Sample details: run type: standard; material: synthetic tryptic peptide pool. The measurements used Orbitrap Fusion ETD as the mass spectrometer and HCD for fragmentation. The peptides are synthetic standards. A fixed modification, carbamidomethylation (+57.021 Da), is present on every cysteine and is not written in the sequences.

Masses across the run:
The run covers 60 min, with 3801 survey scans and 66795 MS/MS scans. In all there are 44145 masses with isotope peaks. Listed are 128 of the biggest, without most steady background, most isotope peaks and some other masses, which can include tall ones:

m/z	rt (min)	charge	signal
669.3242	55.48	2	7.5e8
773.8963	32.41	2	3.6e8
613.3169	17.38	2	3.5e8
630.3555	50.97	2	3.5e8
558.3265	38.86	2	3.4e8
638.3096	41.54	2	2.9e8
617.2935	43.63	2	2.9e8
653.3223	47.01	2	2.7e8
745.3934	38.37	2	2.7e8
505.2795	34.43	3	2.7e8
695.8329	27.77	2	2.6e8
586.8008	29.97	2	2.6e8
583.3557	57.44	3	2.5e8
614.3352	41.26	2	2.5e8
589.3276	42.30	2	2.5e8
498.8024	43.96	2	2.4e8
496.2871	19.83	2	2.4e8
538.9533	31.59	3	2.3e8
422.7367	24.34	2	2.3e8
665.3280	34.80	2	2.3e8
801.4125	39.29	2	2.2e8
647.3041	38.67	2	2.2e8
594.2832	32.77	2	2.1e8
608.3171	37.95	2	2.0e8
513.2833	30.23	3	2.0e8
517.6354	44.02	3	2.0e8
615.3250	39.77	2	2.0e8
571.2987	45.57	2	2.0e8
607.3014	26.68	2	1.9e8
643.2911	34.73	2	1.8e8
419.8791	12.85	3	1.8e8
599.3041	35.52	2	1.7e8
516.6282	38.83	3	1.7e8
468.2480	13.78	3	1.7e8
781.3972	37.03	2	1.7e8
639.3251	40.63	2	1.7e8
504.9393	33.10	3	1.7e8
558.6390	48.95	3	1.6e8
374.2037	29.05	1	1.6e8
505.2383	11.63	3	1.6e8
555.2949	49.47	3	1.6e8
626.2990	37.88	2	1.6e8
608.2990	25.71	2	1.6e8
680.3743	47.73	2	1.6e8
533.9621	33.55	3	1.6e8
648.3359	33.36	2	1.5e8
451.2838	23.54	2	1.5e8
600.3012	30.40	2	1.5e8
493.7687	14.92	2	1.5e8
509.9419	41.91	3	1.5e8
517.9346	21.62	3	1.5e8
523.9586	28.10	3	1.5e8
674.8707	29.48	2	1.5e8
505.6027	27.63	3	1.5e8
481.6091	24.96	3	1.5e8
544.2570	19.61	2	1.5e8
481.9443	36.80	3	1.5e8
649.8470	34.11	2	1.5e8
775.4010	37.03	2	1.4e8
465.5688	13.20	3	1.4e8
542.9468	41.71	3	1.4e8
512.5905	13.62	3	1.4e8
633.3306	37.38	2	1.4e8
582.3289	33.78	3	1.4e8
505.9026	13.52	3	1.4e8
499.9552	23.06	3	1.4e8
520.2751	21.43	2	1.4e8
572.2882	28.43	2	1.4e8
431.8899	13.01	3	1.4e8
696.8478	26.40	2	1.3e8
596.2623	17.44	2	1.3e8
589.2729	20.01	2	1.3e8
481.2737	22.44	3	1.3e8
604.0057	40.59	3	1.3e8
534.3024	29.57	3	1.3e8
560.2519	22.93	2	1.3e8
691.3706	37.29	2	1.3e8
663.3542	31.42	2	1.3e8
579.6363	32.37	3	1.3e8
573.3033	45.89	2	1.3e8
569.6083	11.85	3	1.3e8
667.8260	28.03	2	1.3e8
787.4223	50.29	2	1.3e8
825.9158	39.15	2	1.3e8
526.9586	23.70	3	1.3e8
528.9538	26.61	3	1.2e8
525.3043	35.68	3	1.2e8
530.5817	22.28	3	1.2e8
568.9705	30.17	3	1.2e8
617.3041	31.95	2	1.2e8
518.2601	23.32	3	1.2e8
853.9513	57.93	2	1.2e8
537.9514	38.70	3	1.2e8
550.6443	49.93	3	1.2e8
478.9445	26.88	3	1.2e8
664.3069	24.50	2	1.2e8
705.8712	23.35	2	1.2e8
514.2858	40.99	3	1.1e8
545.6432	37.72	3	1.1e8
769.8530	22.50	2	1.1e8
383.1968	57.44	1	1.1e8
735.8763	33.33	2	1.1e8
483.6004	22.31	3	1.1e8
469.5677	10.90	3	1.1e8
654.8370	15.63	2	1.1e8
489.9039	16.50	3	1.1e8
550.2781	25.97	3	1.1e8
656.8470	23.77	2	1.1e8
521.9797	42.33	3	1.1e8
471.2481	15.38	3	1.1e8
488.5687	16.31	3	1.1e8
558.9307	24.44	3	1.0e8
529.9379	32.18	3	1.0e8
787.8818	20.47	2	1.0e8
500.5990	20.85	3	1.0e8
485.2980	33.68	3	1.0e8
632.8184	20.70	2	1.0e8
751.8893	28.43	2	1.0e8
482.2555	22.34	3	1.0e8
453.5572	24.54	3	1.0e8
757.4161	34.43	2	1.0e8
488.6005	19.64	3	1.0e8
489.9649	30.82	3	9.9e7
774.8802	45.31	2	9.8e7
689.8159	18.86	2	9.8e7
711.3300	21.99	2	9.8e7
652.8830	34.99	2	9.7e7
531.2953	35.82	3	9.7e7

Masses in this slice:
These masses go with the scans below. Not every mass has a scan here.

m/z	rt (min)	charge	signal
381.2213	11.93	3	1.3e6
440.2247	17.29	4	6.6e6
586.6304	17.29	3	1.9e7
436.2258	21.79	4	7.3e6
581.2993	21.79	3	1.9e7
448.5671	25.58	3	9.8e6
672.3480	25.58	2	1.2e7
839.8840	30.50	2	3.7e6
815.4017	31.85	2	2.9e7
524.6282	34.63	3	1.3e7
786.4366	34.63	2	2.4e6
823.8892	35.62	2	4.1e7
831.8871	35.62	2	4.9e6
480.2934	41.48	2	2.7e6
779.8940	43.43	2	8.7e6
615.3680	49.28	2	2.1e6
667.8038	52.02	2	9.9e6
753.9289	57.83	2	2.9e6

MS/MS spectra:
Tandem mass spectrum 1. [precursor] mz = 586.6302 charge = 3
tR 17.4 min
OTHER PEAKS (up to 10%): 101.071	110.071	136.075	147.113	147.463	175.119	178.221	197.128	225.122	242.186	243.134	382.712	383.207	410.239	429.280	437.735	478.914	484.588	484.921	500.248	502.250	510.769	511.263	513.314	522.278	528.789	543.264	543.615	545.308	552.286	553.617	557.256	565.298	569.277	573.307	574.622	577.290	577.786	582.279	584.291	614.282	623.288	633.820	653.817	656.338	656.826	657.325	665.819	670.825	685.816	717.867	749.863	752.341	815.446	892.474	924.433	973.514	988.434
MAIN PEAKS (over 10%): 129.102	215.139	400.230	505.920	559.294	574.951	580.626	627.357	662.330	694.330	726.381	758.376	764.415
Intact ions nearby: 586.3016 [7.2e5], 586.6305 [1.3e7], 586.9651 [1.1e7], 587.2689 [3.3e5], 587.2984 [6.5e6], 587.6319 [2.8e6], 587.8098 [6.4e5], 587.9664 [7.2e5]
Candidate sequences:
#1 ELKGYM[Oxidation]QQHNIPQR	confident
Fragment ions: 101.07 = imm(Q), 110.07 = imm(H), 136.08 = imm(Y), 175.12 = y1, 215.14 = a2, 225.12 = b2-H2O, 242.19 = internal-LK, 243.13 = b2, 382.71 = y6++, 383.21 = y3-NH3, 400.23 = y3, 410.24 = b4-H2O, 505.92 = y12+++, 510.77 = y8++, 511.26 = y8++ iso1, 513.31 = y4, 543.62 = y13+++, 552.29 = y9-CH4SO++, 557.26 = b9-H2O++, 565.30 = parent-CH4SO+++, 573.31 = b5-H2O, 580.63 = parent-H2O+++, 584.29 = y9++, 614.28 = b10-H2O++, 623.29 = b10++, 627.36 = y5, 633.82 = y10-CH4SO++, 662.33 = y11-CH4SO++, 665.82 = y10++, 670.83 = b11-H2O++, 685.82 = y11-NH3++, 694.33 = y11++, 726.38 = y12-CH4SO++, 749.86 = y12-NH3++, 758.38 = y12++, 764.42 = y6, 892.47 = y7

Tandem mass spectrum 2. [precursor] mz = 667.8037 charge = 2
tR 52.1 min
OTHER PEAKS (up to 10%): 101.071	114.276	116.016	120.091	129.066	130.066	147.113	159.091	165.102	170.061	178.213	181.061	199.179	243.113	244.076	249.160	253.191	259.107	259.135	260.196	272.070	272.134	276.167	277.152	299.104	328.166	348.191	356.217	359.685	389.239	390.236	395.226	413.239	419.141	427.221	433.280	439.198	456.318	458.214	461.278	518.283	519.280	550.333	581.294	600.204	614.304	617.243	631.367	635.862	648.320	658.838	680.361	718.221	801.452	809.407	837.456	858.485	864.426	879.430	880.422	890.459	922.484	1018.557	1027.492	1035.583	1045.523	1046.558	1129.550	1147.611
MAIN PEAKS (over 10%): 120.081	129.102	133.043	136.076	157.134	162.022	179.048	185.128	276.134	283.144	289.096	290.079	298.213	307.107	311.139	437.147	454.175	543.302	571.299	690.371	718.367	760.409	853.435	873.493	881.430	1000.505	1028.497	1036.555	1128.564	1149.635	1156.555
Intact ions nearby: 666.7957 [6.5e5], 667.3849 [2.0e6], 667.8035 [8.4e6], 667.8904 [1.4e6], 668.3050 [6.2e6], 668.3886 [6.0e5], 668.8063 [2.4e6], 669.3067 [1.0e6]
Candidate sequences:
#1 RDWLFYFQC	confident
Fragment ions: 101.07 = imm(Q), 120.08 = imm(F), 133.04 = imm(C(cam)), 136.08 = imm(Y), 159.09 = imm(W), 179.05 = y1, 272.13 = b2, 276.13 = internal-FQ, 283.14 = internal-FY-CO, 289.10 = y2-H2O, 290.08 = y2-NH3, 307.11 = y2, 311.14 = internal-FY, 359.69 = b5++, 437.15 = y3-NH3, 439.20 = internal-YFQ, 454.18 = y3, 458.21 = b3, 543.30 = a4, 571.30 = b4, 617.24 = y4, 690.37 = a5, 718.37 = b5, 853.44 = a6, 881.43 = b6, 1000.51 = a7, 1028.50 = b7, 1128.56 = a8, 1129.55 = a8 iso1, 1156.56 = b8

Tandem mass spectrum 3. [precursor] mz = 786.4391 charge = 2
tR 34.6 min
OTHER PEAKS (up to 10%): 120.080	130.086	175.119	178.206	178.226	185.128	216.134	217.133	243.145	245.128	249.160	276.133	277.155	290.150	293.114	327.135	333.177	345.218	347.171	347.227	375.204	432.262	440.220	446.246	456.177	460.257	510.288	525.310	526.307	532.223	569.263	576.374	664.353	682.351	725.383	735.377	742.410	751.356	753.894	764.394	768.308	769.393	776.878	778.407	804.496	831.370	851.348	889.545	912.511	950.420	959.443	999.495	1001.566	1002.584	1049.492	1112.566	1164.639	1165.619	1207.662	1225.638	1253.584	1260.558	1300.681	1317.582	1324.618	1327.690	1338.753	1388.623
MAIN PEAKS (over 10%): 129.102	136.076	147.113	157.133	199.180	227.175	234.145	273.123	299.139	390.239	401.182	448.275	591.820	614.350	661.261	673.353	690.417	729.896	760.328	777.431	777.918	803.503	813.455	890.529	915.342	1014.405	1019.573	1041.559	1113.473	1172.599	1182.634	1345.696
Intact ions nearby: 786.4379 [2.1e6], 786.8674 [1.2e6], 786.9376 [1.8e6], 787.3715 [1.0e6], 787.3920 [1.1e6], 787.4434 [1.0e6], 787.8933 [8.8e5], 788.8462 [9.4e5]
Candidate sequences:
#1 ILYYESLNKTLSK	confident
Fragment ions: 129.10 = y1-H2O, 130.09 = y1-NH3, 136.08 = imm(Y), 147.11 = y1, 199.18 = a2, 216.13 = y2-H2O, 227.18 = b2, 234.15 = y2, 243.15 = internal-NK, 249.16 = internal-LY-CO, 277.16 = internal-LY, 293.11 = internal-YE, 299.14 = internal-YY-CO, 327.14 = internal-YY, 347.23 = y3, 390.24 = b3, 440.22 = internal-LYY, 448.28 = y4, 456.18 = internal-YYE, 510.29 = y9++, 569.26 = internal-LYYE, 576.37 = y5, 591.82 = y10++, 673.35 = y11++, 682.35 = b5, 690.42 = y6, 729.90 = y12++, 751.36 = b6-H2O, 777.43 = parent-H2O++, 777.92 = parent-NH3++, 778.41 = parent-NH3++ iso1, 803.50 = y7, 804.50 = y7 iso1, 890.53 = y8, 1001.57 = y9-H2O, 1002.58 = y9-H2O iso1, 1019.57 = y9, 1164.64 = y10-H2O, 1165.62 = y10-NH3, 1182.63 = y10, 1225.64 = b10, 1327.69 = y11-H2O, 1345.70 = y11

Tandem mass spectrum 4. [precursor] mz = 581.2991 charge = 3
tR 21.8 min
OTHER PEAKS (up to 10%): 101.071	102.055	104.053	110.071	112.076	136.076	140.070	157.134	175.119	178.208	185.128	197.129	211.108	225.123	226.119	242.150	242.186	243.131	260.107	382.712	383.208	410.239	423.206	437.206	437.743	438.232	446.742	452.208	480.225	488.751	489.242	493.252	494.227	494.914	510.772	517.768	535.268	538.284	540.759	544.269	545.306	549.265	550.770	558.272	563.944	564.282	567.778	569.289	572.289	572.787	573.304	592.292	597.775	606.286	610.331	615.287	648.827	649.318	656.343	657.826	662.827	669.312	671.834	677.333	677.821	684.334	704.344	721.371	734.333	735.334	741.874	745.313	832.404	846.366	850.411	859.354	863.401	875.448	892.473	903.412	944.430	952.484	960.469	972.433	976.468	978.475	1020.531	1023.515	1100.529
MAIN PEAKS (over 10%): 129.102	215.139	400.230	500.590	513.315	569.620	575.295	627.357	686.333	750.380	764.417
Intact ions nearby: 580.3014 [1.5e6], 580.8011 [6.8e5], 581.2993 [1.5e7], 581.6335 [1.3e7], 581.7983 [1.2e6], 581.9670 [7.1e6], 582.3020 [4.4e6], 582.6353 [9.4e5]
Relative to scan 1, the neutral mass is about 15.99 Da lighter. Shared peaks include that scan's y1, y3, y4, y5, y6, y6++, y7 and y8++. Shifted by that mass, divided by the ion's charge: that scan's b10++ to 615.29, y10++ to 657.83, y11++ to 686.33, y12++ to 750.38, y12+++ to 500.59.
Candidate sequences:
#1 ELKGYMQQHNIPQR	confident
Fragment ions: 101.07 = imm(Q), 102.06 = a1, 104.05 = imm(M), 110.07 = imm(H), 136.08 = imm(Y), 175.12 = y1, 215.14 = a2, 225.12 = b2-H2O, 226.12 = internal-PQ, 242.19 = internal-LK, 243.13 = b2, 260.11 = internal-MQ, 382.71 = y6++, 383.21 = y3-NH3, 400.23 = y3, 410.24 = b4-H2O, 438.23 = y7-NH3++, 446.74 = y7++, 480.23 = internal-KGYM, 493.25 = internal-QHNI, 500.59 = y12+++, 510.77 = y8++, 513.32 = y4, 538.28 = y13+++, 549.27 = b9-H2O++, 558.27 = b9++, 567.78 = y9-NH3++, 573.30 = b5-H2O, 575.30 = parent-H2O+++, 606.29 = b10-H2O++, 610.33 = y5-NH3, 615.29 = b10++, 627.36 = y5, 649.32 = y10-NH3++, 657.83 = y10++, 662.83 = b11-H2O++, 671.83 = b11++, 677.82 = y11-NH3++, 686.33 = y11++, 704.34 = b6-H2O, 741.87 = y12-NH3++, 750.38 = y12++, 764.42 = y6, 832.40 = b7-H2O, 850.41 = b7, 875.45 = y7-NH3, 892.47 = y7, 960.47 = b8-H2O, 978.48 = b8, 1020.53 = y8

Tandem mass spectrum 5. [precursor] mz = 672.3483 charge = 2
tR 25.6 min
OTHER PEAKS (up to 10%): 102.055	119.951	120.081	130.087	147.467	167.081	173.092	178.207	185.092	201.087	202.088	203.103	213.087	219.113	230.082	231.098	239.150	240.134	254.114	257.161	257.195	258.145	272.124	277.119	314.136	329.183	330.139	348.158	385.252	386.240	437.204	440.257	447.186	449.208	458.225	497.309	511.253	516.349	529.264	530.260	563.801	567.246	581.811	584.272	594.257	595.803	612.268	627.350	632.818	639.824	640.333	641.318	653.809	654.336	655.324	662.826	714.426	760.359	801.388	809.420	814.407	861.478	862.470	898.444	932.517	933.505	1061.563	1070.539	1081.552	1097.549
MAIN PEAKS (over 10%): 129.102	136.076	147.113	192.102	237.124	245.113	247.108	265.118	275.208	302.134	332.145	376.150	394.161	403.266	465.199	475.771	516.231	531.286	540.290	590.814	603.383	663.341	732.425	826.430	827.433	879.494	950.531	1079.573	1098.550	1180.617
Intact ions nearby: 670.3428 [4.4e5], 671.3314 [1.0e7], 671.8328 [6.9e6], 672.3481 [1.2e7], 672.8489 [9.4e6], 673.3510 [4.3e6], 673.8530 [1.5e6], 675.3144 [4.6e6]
Candidate sequences:
#1 YTEAFESLQKK	confident
Fragment ions: 102.06 = imm(E), 120.08 = imm(F), 129.10 = y1-H2O, 130.09 = y1-NH3, 136.08 = imm(Y), 147.11 = y1, 173.09 = internal-EA-CO, 201.09 = internal-EA, 202.09 = internal-EA iso1, 203.10 = internal-TE-CO, 213.09 = internal-TE-H2O, 219.11 = internal-AF, 231.10 = internal-TE, 237.12 = a2, 247.11 = b2-H2O, 257.16 = internal-QK, 257.20 = y2-H2O, 265.12 = b2, 275.21 = y2, 277.12 = internal-FE, 302.13 = internal-TEA, 329.18 = internal-SLQ, 348.16 = internal-EAF, 376.15 = b3-H2O, 385.25 = y3-H2O, 386.24 = y3-NH3, 394.16 = b3, 403.27 = y3, 437.20 = a4, 447.19 = b4-H2O, 449.21 = internal-TEAF, 458.23 = internal-ESLQ, 465.20 = b4, 475.77 = y8++, 516.35 = y4, 531.29 = y9-H2O++, 540.29 = y9++, 581.81 = y10-H2O++, 584.27 = a5, 590.81 = y10++, 594.26 = b5-H2O, 603.38 = y5, 612.27 = b5, 663.34 = parent-H2O++, 732.43 = y6, 861.48 = y7-H2O, 862.47 = y7-NH3, 879.49 = y7, 932.52 = y8-H2O, 933.51 = y8-NH3, 950.53 = y8, 1061.56 = y9-H2O, 1079.57 = y9, 1180.62 = y10

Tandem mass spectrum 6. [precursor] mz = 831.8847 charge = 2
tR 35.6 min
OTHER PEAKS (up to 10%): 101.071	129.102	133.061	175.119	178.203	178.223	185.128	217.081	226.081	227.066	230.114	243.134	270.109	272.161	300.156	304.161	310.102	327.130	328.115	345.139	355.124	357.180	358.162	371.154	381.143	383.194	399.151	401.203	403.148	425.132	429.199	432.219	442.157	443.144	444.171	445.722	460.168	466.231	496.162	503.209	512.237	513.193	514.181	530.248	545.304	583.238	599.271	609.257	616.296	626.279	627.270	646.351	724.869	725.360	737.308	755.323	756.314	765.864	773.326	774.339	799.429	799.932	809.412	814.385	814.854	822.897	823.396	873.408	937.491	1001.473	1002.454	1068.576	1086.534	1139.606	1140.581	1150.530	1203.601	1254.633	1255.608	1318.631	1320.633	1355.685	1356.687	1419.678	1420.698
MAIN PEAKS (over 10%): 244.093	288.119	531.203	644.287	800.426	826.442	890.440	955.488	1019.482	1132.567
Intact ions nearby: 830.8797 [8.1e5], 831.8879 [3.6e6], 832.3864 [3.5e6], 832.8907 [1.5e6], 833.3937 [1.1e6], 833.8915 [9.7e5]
Candidate sequences:
#1 DQTDALEPM[Oxidation]TLQER	confident
Fragment ions: 101.07 = imm(Q), 175.12 = y1, 185.13 = internal-AL, 217.08 = internal-TD, 226.08 = b2-H2O, 227.07 = b2-NH3, 230.11 = internal-QT, 243.13 = internal-LE, 244.09 = b2, 270.11 = internal-TDA-H2O, 288.12 = internal-TDA, 300.16 = internal-DAL, 304.16 = y2, 327.13 = b3-H2O, 328.12 = b3-NH3, 345.14 = b3, 401.20 = internal-TDAL, 429.20 = internal-DALE, 432.22 = y3, 442.16 = b4-H2O, 443.14 = b4-NH3, 445.72 = y7++, 460.17 = b4, 503.21 = a5, 513.19 = b5-H2O, 514.18 = b5-NH3, 531.20 = b5, 545.30 = y4, 616.30 = a6, 626.28 = b6-H2O, 644.29 = b6, 646.35 = y5, 755.32 = b7-H2O, 756.31 = b7-H2O iso1, 765.86 = y13-NH3++, 773.33 = b7, 774.34 = b7 iso1, 826.44 = y7-CH4SO, 873.41 = y7-NH3, 890.44 = y7, 955.49 = y8-CH4SO, 1001.47 = y8-H2O, 1002.45 = y8-NH3, 1019.48 = y8, 1068.58 = y9-CH4SO, 1132.57 = y9, 1139.61 = y10-CH4SO, 1203.60 = y10, 1254.63 = y11-CH4SO, 1318.63 = y11, 1355.69 = y12-CH4SO, 1356.69 = y12-CH4SO iso1, 1419.68 = y12, 1420.70 = y12 iso1

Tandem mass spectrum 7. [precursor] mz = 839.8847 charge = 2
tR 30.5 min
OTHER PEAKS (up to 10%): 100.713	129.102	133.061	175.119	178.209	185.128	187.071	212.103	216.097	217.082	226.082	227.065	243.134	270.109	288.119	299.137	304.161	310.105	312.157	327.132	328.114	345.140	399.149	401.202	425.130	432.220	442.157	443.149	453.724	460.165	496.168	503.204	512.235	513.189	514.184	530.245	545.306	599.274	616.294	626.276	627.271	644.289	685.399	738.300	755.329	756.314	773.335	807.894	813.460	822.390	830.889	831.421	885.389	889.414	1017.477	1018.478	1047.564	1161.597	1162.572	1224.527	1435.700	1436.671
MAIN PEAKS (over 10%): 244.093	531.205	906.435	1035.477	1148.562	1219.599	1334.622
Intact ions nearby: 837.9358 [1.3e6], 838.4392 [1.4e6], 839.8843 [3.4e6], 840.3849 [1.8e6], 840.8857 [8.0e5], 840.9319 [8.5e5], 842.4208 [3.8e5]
Compared with scan 6, the neutral mass is about 16.00 Da heavier. The peaks in common include that scan's b4, b5, b6, b7, y1, y2, y3 and y4. Shifted by that mass, divided by the ion's charge: that scan's y7 to 906.44, y7++ to 453.72, y8 to 1035.48, y9 to 1148.56, y10 to 1219.60.
Candidate sequences:
#1 DQTDALEPM[Dioxidation]TLQER	fairly confident
Fragment ions: 175.12 = y1, 185.13 = internal-AL, 187.07 = internal-DA, 216.10 = a2, 217.08 = internal-TD, 226.08 = b2-H2O, 227.07 = b2-NH3, 243.13 = internal-LE, 244.09 = b2, 270.11 = internal-TDA-H2O, 288.12 = internal-TDA, 304.16 = y2, 327.13 = b3-H2O, 328.11 = b3-NH3, 345.14 = b3, 401.20 = internal-TDAL, 432.22 = y3, 442.16 = b4-H2O, 453.72 = y7++, 460.17 = b4, 503.20 = a5, 513.19 = b5-H2O, 531.21 = b5, 545.31 = y4, 616.29 = a6, 626.28 = b6-H2O, 627.27 = b6-H2O iso1, 644.29 = b6, 773.34 = b7, 889.41 = y7-NH3, 906.44 = y7, 1035.48 = y8, 1148.56 = y9, 1219.60 = y10, 1334.62 = y11

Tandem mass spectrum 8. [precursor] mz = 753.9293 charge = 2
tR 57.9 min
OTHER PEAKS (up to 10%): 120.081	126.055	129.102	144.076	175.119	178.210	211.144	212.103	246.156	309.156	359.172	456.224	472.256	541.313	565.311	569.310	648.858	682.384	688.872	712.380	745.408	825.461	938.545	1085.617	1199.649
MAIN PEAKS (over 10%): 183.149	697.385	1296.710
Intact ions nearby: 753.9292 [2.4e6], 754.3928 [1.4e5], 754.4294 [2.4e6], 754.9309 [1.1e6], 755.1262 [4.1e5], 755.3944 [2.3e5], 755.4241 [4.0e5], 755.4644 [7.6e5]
Candidate sequences:
#1 IPPNFLLFNLYR	confident
Fragment ions: 120.08 = imm(F), 175.12 = y1, 183.15 = a2, 211.14 = b2, 212.10 = internal-PN, 309.16 = internal-PPN, 359.17 = internal-PNF, 456.22 = internal-PPNF, 472.26 = internal-PNFL, 541.31 = a5, 565.31 = y4, 569.31 = b5, 648.86 = y10++, 682.38 = b6, 688.87 = y11-NH3++, 697.39 = y11++, 712.38 = y5, 745.41 = parent-NH3++, 825.46 = y6, 938.55 = y7, 1085.62 = y8, 1199.65 = y9, 1296.71 = y10

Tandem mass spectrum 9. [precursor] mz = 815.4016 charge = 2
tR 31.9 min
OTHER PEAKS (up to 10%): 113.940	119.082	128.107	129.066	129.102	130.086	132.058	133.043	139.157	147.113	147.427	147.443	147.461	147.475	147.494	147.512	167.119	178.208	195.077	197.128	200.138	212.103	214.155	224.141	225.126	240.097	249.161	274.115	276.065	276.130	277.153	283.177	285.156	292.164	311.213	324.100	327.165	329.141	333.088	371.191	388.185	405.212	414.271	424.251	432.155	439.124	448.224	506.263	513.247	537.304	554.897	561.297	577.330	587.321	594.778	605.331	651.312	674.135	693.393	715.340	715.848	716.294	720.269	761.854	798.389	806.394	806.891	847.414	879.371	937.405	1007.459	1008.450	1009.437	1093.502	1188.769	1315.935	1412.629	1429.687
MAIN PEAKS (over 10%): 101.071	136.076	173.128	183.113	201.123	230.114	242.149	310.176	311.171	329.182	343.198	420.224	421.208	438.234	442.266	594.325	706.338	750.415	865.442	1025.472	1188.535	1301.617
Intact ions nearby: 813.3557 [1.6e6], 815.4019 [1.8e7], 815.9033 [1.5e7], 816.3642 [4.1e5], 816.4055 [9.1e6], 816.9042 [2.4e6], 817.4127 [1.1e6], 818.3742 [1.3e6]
Candidate sequences:
#1 VTQLYCDGVGVQYK	confident
Fragment ions: 101.07 = imm(Q), 129.10 = y1-H2O, 130.09 = y1-NH3, 133.04 = imm(C(cam)), 136.08 = imm(Y), 147.11 = y1, 173.13 = a2, 183.11 = b2-H2O, 201.12 = b2, 212.10 = internal-TQ-H2O, 214.16 = internal-QL-CO, 230.11 = internal-TQ, 242.15 = internal-QL, 249.16 = internal-LY-CO, 276.07 = internal-CD, 277.15 = internal-LY, 285.16 = internal-GVQ, 292.16 = y2-H2O, 310.18 = y2, 311.17 = b3-H2O, 324.10 = internal-YC, 329.14 = internal-DGVG, 329.18 = b3, 333.09 = internal-CDG, 343.20 = internal-TQL, 405.21 = internal-QLY, 414.27 = a4, 420.22 = y3-H2O, 421.21 = y3-NH3, 424.25 = b4-H2O, 432.16 = internal-CDGV, 438.23 = y3, 439.12 = internal-YCD, 442.27 = b4, 448.22 = internal-GVQY, 506.26 = internal-TQLY, 537.30 = y4, 577.33 = a5, 587.32 = b5-H2O, 594.33 = y5, 594.78 = y10++, 605.33 = b5, 651.31 = y11++, 693.39 = y6, 706.34 = y12-H2O++, 715.34 = y12++, 715.85 = y12++ iso1, 750.42 = y7, 806.39 = parent-H2O++, 806.89 = parent-NH3++, 865.44 = y8, 937.41 = b8, 1007.46 = y9-H2O, 1008.45 = y9-NH3, 1009.44 = y9-NH3 iso1, 1025.47 = y9, 1093.50 = b10, 1188.54 = y10, 1301.62 = y11, 1429.69 = y12

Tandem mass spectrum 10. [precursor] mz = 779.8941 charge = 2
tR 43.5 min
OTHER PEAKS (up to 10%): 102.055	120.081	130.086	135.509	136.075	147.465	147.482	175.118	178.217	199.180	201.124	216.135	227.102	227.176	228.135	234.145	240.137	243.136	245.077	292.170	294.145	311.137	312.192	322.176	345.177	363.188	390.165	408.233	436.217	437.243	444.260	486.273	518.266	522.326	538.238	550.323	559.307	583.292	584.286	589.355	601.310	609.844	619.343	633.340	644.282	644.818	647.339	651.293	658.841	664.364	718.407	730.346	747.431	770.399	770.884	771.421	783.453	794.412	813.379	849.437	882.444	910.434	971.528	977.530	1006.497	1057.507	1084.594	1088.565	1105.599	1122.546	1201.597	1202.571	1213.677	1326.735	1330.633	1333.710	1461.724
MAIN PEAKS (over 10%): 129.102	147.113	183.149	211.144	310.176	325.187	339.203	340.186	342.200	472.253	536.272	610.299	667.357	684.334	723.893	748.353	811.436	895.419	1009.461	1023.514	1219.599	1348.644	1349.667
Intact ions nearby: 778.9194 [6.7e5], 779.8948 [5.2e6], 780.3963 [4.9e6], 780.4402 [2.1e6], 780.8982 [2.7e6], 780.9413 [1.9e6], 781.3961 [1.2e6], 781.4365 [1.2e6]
Candidate sequences:
#1 PLEPLNFPDPEYK	confident
Fragment ions: 102.06 = imm(E), 120.08 = imm(F), 129.10 = y1-H2O, 130.09 = y1-NH3, 136.08 = imm(Y), 147.11 = y1, 183.15 = a2, 211.14 = b2, 227.10 = internal-EP, 228.14 = internal-LN, 243.14 = internal-LE, 292.17 = y2-H2O, 310.18 = y2, 312.19 = a3, 322.18 = b3-H2O, 325.19 = internal-PLN, 340.19 = b3, 390.17 = internal-PEY, 437.24 = b4, 472.25 = internal-PLNF, 518.27 = y4-H2O, 522.33 = a5, 536.27 = y4, 550.32 = b5, 610.30 = y10++, 647.34 = b6-NH3, 651.29 = y5, 664.36 = b6, 684.33 = internal-PLNFPD, 730.35 = y6-H2O, 748.35 = y6, 770.88 = parent-H2O++, 794.41 = b7-NH3, 811.44 = b7, 895.42 = y7, 1006.50 = b9-NH3, 1009.46 = y8, 1023.51 = b9, 1122.55 = y9, 1201.60 = y10-H2O, 1202.57 = y10-NH3, 1219.60 = y10, 1330.63 = y11-H2O, 1348.64 = y11, 1349.67 = y11 iso1, 1461.72 = y12

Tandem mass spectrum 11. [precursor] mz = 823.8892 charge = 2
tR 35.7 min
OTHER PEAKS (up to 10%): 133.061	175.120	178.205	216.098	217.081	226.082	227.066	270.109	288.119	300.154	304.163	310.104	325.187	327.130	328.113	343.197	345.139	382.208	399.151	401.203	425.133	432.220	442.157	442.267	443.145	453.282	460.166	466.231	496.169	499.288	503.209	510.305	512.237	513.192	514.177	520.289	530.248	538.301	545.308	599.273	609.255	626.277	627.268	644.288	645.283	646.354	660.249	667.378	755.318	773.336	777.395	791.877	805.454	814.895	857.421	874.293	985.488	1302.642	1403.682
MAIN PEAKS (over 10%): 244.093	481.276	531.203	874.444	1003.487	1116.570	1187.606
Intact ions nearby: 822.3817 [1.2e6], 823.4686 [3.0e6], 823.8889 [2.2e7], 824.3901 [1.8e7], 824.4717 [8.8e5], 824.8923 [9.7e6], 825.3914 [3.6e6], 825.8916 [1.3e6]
Against scan 6, this peptide measures about 15.99 Da lighter. The peaks in common include scan 6's b5, b6, b7, y1, y2, y3, y4 and y5. Moved by the same mass: scan 6's y7 to 874.44, y8 to 1003.49, y9 to 1116.57, y10 to 1187.61, y11 to 1302.64.
Candidate sequences:
#1 DQTDALEPMTLQER	confident
Fragment ions: 175.12 = y1, 216.10 = a2, 217.08 = internal-TD, 226.08 = b2-H2O, 227.07 = b2-NH3, 244.09 = b2, 270.11 = internal-TDA-H2O, 288.12 = internal-TDA, 300.15 = internal-DAL, 304.16 = y2, 325.19 = internal-TLQ-H2O, 327.13 = b3-H2O, 328.11 = b3-NH3, 343.20 = internal-TLQ, 345.14 = b3, 401.20 = internal-TDAL, 432.22 = y3, 442.16 = b4-H2O, 443.15 = b4-NH3, 460.17 = b4, 503.21 = a5, 513.19 = b5-H2O, 514.18 = b5-NH3, 531.20 = b5, 545.31 = y4, 626.28 = b6-H2O, 627.27 = b6-NH3, 644.29 = b6, 645.28 = b6 iso1, 646.35 = y5, 755.32 = b7-H2O, 773.34 = b7, 777.40 = y6, 857.42 = y7-NH3, 874.44 = y7, 1003.49 = y8, 1116.57 = y9, 1187.61 = y10, 1302.64 = y11, 1403.68 = y12

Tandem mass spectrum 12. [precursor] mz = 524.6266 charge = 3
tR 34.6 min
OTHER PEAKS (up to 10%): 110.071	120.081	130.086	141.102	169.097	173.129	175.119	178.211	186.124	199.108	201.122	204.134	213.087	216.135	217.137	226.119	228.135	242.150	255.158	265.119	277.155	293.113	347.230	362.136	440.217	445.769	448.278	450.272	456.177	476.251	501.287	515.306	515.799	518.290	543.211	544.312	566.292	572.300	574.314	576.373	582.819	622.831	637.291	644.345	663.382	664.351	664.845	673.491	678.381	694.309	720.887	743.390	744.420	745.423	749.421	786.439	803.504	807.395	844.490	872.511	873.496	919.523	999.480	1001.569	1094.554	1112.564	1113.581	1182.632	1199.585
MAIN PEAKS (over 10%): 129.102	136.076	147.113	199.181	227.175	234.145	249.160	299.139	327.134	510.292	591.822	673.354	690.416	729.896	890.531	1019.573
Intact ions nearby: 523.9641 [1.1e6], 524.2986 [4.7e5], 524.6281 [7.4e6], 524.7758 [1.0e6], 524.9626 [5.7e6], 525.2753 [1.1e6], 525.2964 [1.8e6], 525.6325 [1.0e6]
The same neutral mass as scan 3, at another charge and at about the same time. Recurring here: scan 3's y7, y8, y9, y9++, y10, y10++, y11++ and y12++.
Candidate sequences:
#1 ILYYESLNKTLSK	confident
Fragment ions: 129.10 = y1-H2O, 130.09 = y1-NH3, 136.08 = imm(Y), 147.11 = y1, 173.13 = internal-SL-CO, 199.18 = a2, 201.12 = internal-SL, 216.14 = y2-H2O, 227.18 = b2, 228.14 = internal-LN, 234.15 = y2, 249.16 = internal-LY-CO, 265.12 = internal-YE-CO, 277.16 = internal-LY, 293.11 = internal-YE, 299.14 = internal-YY-CO, 327.13 = internal-YY, 347.23 = y3, 440.22 = internal-LYY, 445.77 = y8++, 448.28 = y4, 456.18 = internal-YYE, 501.29 = y9-H2O++, 510.29 = y9++, 543.21 = internal-YYES, 576.37 = y5, 582.82 = y10-H2O++, 591.82 = y10++, 664.85 = y11-NH3++, 673.35 = y11++, 690.42 = y6, 720.89 = y12-H2O++, 729.90 = y12++, 786.44 = parent++, 803.50 = y7, 873.50 = y8-NH3, 890.53 = y8, 1001.57 = y9-H2O, 1019.57 = y9, 1182.63 = y10

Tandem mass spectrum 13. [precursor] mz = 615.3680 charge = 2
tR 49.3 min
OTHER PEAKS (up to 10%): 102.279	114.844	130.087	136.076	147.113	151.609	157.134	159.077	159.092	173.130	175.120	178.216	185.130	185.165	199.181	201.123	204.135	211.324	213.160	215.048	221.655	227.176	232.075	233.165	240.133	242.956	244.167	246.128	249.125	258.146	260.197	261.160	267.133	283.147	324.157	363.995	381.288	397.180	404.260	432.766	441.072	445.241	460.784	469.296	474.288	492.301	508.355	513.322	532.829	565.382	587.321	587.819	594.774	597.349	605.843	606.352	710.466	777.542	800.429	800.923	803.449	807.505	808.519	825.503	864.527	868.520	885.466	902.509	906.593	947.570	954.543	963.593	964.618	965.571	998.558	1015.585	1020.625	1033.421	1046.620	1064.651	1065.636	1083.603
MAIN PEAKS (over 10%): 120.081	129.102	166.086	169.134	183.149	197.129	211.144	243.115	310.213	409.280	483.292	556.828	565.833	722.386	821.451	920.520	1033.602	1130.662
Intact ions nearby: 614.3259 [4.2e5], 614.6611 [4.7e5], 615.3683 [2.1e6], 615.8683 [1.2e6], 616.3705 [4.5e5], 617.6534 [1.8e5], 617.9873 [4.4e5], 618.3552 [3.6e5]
Candidate sequences:
#1 VPLVVRLEGTF	confident
Fragment ions: 120.08 = imm(F), 159.08 = internal-GT, 166.09 = y1, 169.13 = a2, 183.15 = internal-PL-CO, 185.17 = internal-LV-CO, 197.13 = b2, 211.14 = internal-PL, 213.16 = internal-LV, 249.13 = y2-H2O, 267.13 = y2, 310.21 = b3, 324.16 = y3, 381.29 = a4, 409.28 = b4, 508.36 = b5, 532.83 = b10++, 556.83 = y10-H2O++, 565.38 = internal-PLVVR, 565.83 = y10++, 606.35 = parent-H2O++, 722.39 = y6, 777.54 = b7, 803.45 = y7-H2O, 821.45 = y7, 902.51 = y8-H2O, 906.59 = b8, 920.52 = y8, 963.59 = b9, 1015.59 = y9-H2O, 1033.60 = y9, 1046.62 = b10-H2O, 1064.65 = b10, 1065.64 = b10 iso1, 1130.66 = y10

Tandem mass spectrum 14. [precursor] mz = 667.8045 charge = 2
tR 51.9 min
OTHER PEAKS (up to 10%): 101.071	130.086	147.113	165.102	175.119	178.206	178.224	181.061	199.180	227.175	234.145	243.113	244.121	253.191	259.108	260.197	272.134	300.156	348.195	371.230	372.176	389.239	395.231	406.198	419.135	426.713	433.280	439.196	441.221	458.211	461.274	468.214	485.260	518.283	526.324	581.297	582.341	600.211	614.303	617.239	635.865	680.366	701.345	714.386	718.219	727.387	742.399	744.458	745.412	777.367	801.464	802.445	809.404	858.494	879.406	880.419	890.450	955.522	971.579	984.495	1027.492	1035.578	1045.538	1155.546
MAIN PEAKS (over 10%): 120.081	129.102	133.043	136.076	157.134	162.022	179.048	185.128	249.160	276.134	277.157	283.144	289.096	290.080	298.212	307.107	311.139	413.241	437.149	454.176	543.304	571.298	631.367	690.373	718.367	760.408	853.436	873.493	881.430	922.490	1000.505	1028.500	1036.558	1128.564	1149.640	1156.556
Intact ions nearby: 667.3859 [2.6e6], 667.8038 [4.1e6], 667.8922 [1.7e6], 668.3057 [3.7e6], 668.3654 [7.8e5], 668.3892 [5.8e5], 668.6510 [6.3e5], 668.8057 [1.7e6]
Same precursor as scan 2 and at about the same time. Shared peaks include scan 2's b5, b6, b7, b8, y1, y2, y3 and y4.
Candidate sequences:
#1 RDWLFYFQC	confident
Fragment ions: 101.07 = imm(Q), 120.08 = imm(F), 133.04 = imm(C(cam)), 136.08 = imm(Y), 179.05 = y1, 272.13 = b2, 276.13 = internal-FQ, 283.14 = internal-FY-CO, 289.10 = y2-H2O, 290.08 = y2-NH3, 307.11 = y2, 311.14 = internal-FY, 437.15 = y3-NH3, 439.20 = internal-YFQ, 441.22 = b6++, 454.18 = y3, 458.21 = b3, 543.30 = a4, 571.30 = b4, 600.21 = y4-NH3, 617.24 = y4, 690.37 = a5, 701.35 = b5-NH3, 718.37 = b5, 853.44 = a6, 881.43 = b6, 1000.51 = a7, 1028.50 = b7, 1128.56 = a8, 1156.56 = b8

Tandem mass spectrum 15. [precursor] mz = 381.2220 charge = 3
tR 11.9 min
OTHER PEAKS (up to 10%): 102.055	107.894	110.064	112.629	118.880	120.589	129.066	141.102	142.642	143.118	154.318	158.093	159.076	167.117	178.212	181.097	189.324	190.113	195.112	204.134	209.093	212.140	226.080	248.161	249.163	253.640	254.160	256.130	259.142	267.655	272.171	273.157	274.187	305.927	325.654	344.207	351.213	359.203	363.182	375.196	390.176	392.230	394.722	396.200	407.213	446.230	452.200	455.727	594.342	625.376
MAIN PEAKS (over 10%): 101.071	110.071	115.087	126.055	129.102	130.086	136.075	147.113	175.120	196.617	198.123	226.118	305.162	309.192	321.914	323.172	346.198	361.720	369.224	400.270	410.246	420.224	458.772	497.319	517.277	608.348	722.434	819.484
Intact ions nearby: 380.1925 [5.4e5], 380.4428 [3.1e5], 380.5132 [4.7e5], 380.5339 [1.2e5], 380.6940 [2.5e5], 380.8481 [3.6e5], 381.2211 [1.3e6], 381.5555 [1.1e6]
Candidate sequences:
#1 QPPPPQPPRK	confident
Fragment ions: 101.07 = a1, 129.10 = y1-H2O, 130.09 = y1-NH3, 147.11 = y1, 167.12 = internal-PP-CO, 195.11 = internal-PP, 198.12 = a2, 209.09 = b2-NH3, 226.12 = b2, 249.16 = y4++, 254.16 = internal-PR, 305.16 = b3-H2O, 323.17 = b3, 351.21 = internal-PPR, 361.72 = y6++, 392.23 = a4, 400.27 = y3, 410.25 = y7++, 420.22 = b4, 458.77 = y8++, 497.32 = y4, 517.28 = b5, 608.35 = y5-NH3, 625.38 = y5, 722.43 = y6, 819.48 = y7

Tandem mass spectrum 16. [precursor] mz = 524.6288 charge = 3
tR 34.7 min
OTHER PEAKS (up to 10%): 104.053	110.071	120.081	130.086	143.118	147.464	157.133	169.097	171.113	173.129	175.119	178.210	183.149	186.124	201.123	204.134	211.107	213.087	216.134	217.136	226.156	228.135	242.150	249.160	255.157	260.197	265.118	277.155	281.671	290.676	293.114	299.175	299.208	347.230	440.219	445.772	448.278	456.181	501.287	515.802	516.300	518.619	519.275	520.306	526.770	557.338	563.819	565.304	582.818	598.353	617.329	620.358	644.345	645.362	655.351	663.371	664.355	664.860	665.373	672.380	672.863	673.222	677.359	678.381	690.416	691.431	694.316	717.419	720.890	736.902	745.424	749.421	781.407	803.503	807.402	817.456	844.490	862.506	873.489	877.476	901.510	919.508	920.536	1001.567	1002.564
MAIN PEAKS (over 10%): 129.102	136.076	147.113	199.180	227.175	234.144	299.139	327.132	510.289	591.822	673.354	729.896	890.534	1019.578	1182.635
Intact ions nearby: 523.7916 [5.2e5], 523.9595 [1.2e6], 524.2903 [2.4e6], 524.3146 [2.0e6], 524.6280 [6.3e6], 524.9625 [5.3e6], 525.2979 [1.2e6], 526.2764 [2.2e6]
The same neutral mass as scan 3, at another charge and at about the same time. The peaks in common include scan 3's y7, y8, y9, y9++, y10, y10++, y11++ and y12++.
Candidate sequences:
#1 ILYYESLNKTLSK	confident
Fragment ions: 129.10 = y1-H2O, 130.09 = y1-NH3, 136.08 = imm(Y), 147.11 = y1, 173.13 = internal-SL-CO, 199.18 = a2, 201.12 = internal-SL, 216.13 = y2-H2O, 227.18 = b2, 228.14 = internal-LN, 234.14 = y2, 249.16 = internal-LY-CO, 265.12 = internal-YE-CO, 277.16 = internal-LY, 293.11 = internal-YE, 299.14 = internal-YY-CO, 327.13 = internal-YY, 347.23 = y3, 440.22 = internal-LYY, 445.77 = y8++, 448.28 = y4, 456.18 = internal-YYE, 501.29 = y9-H2O++, 510.29 = y9++, 518.62 = parent-H2O+++, 582.82 = y10-H2O++, 591.82 = y10++, 673.35 = y11++, 690.42 = y6, 691.43 = y6 iso1, 720.89 = y12-H2O++, 729.90 = y12++, 803.50 = y7, 890.53 = y8, 1001.57 = y9-H2O, 1002.56 = y9-NH3, 1019.58 = y9, 1182.64 = y10

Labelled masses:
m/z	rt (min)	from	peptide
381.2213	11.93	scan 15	QPPPPQPPRK
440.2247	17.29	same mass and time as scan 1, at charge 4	ELKGYM[Oxidation]QQHNIPQR
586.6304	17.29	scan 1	ELKGYM[Oxidation]QQHNIPQR
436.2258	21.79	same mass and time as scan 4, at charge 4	ELKGYMQQHNIPQR
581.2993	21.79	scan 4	ELKGYMQQHNIPQR
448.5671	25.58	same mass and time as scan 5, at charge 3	YTEAFESLQKK
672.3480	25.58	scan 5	YTEAFESLQKK
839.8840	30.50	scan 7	DQTDALEPM[Dioxidation]TLQER
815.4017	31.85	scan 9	VTQLYCDGVGVQYK
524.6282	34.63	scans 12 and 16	ILYYESLNKTLSK
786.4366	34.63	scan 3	ILYYESLNKTLSK
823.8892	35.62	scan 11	DQTDALEPMTLQER
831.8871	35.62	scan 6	DQTDALEPM[Oxidation]TLQER
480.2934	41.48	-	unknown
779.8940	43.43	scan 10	PLEPLNFPDPEYK
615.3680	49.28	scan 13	VPLVVRLEGTF
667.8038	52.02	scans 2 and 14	RDWLFYFQC
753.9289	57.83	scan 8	IPPNFLLFNLYR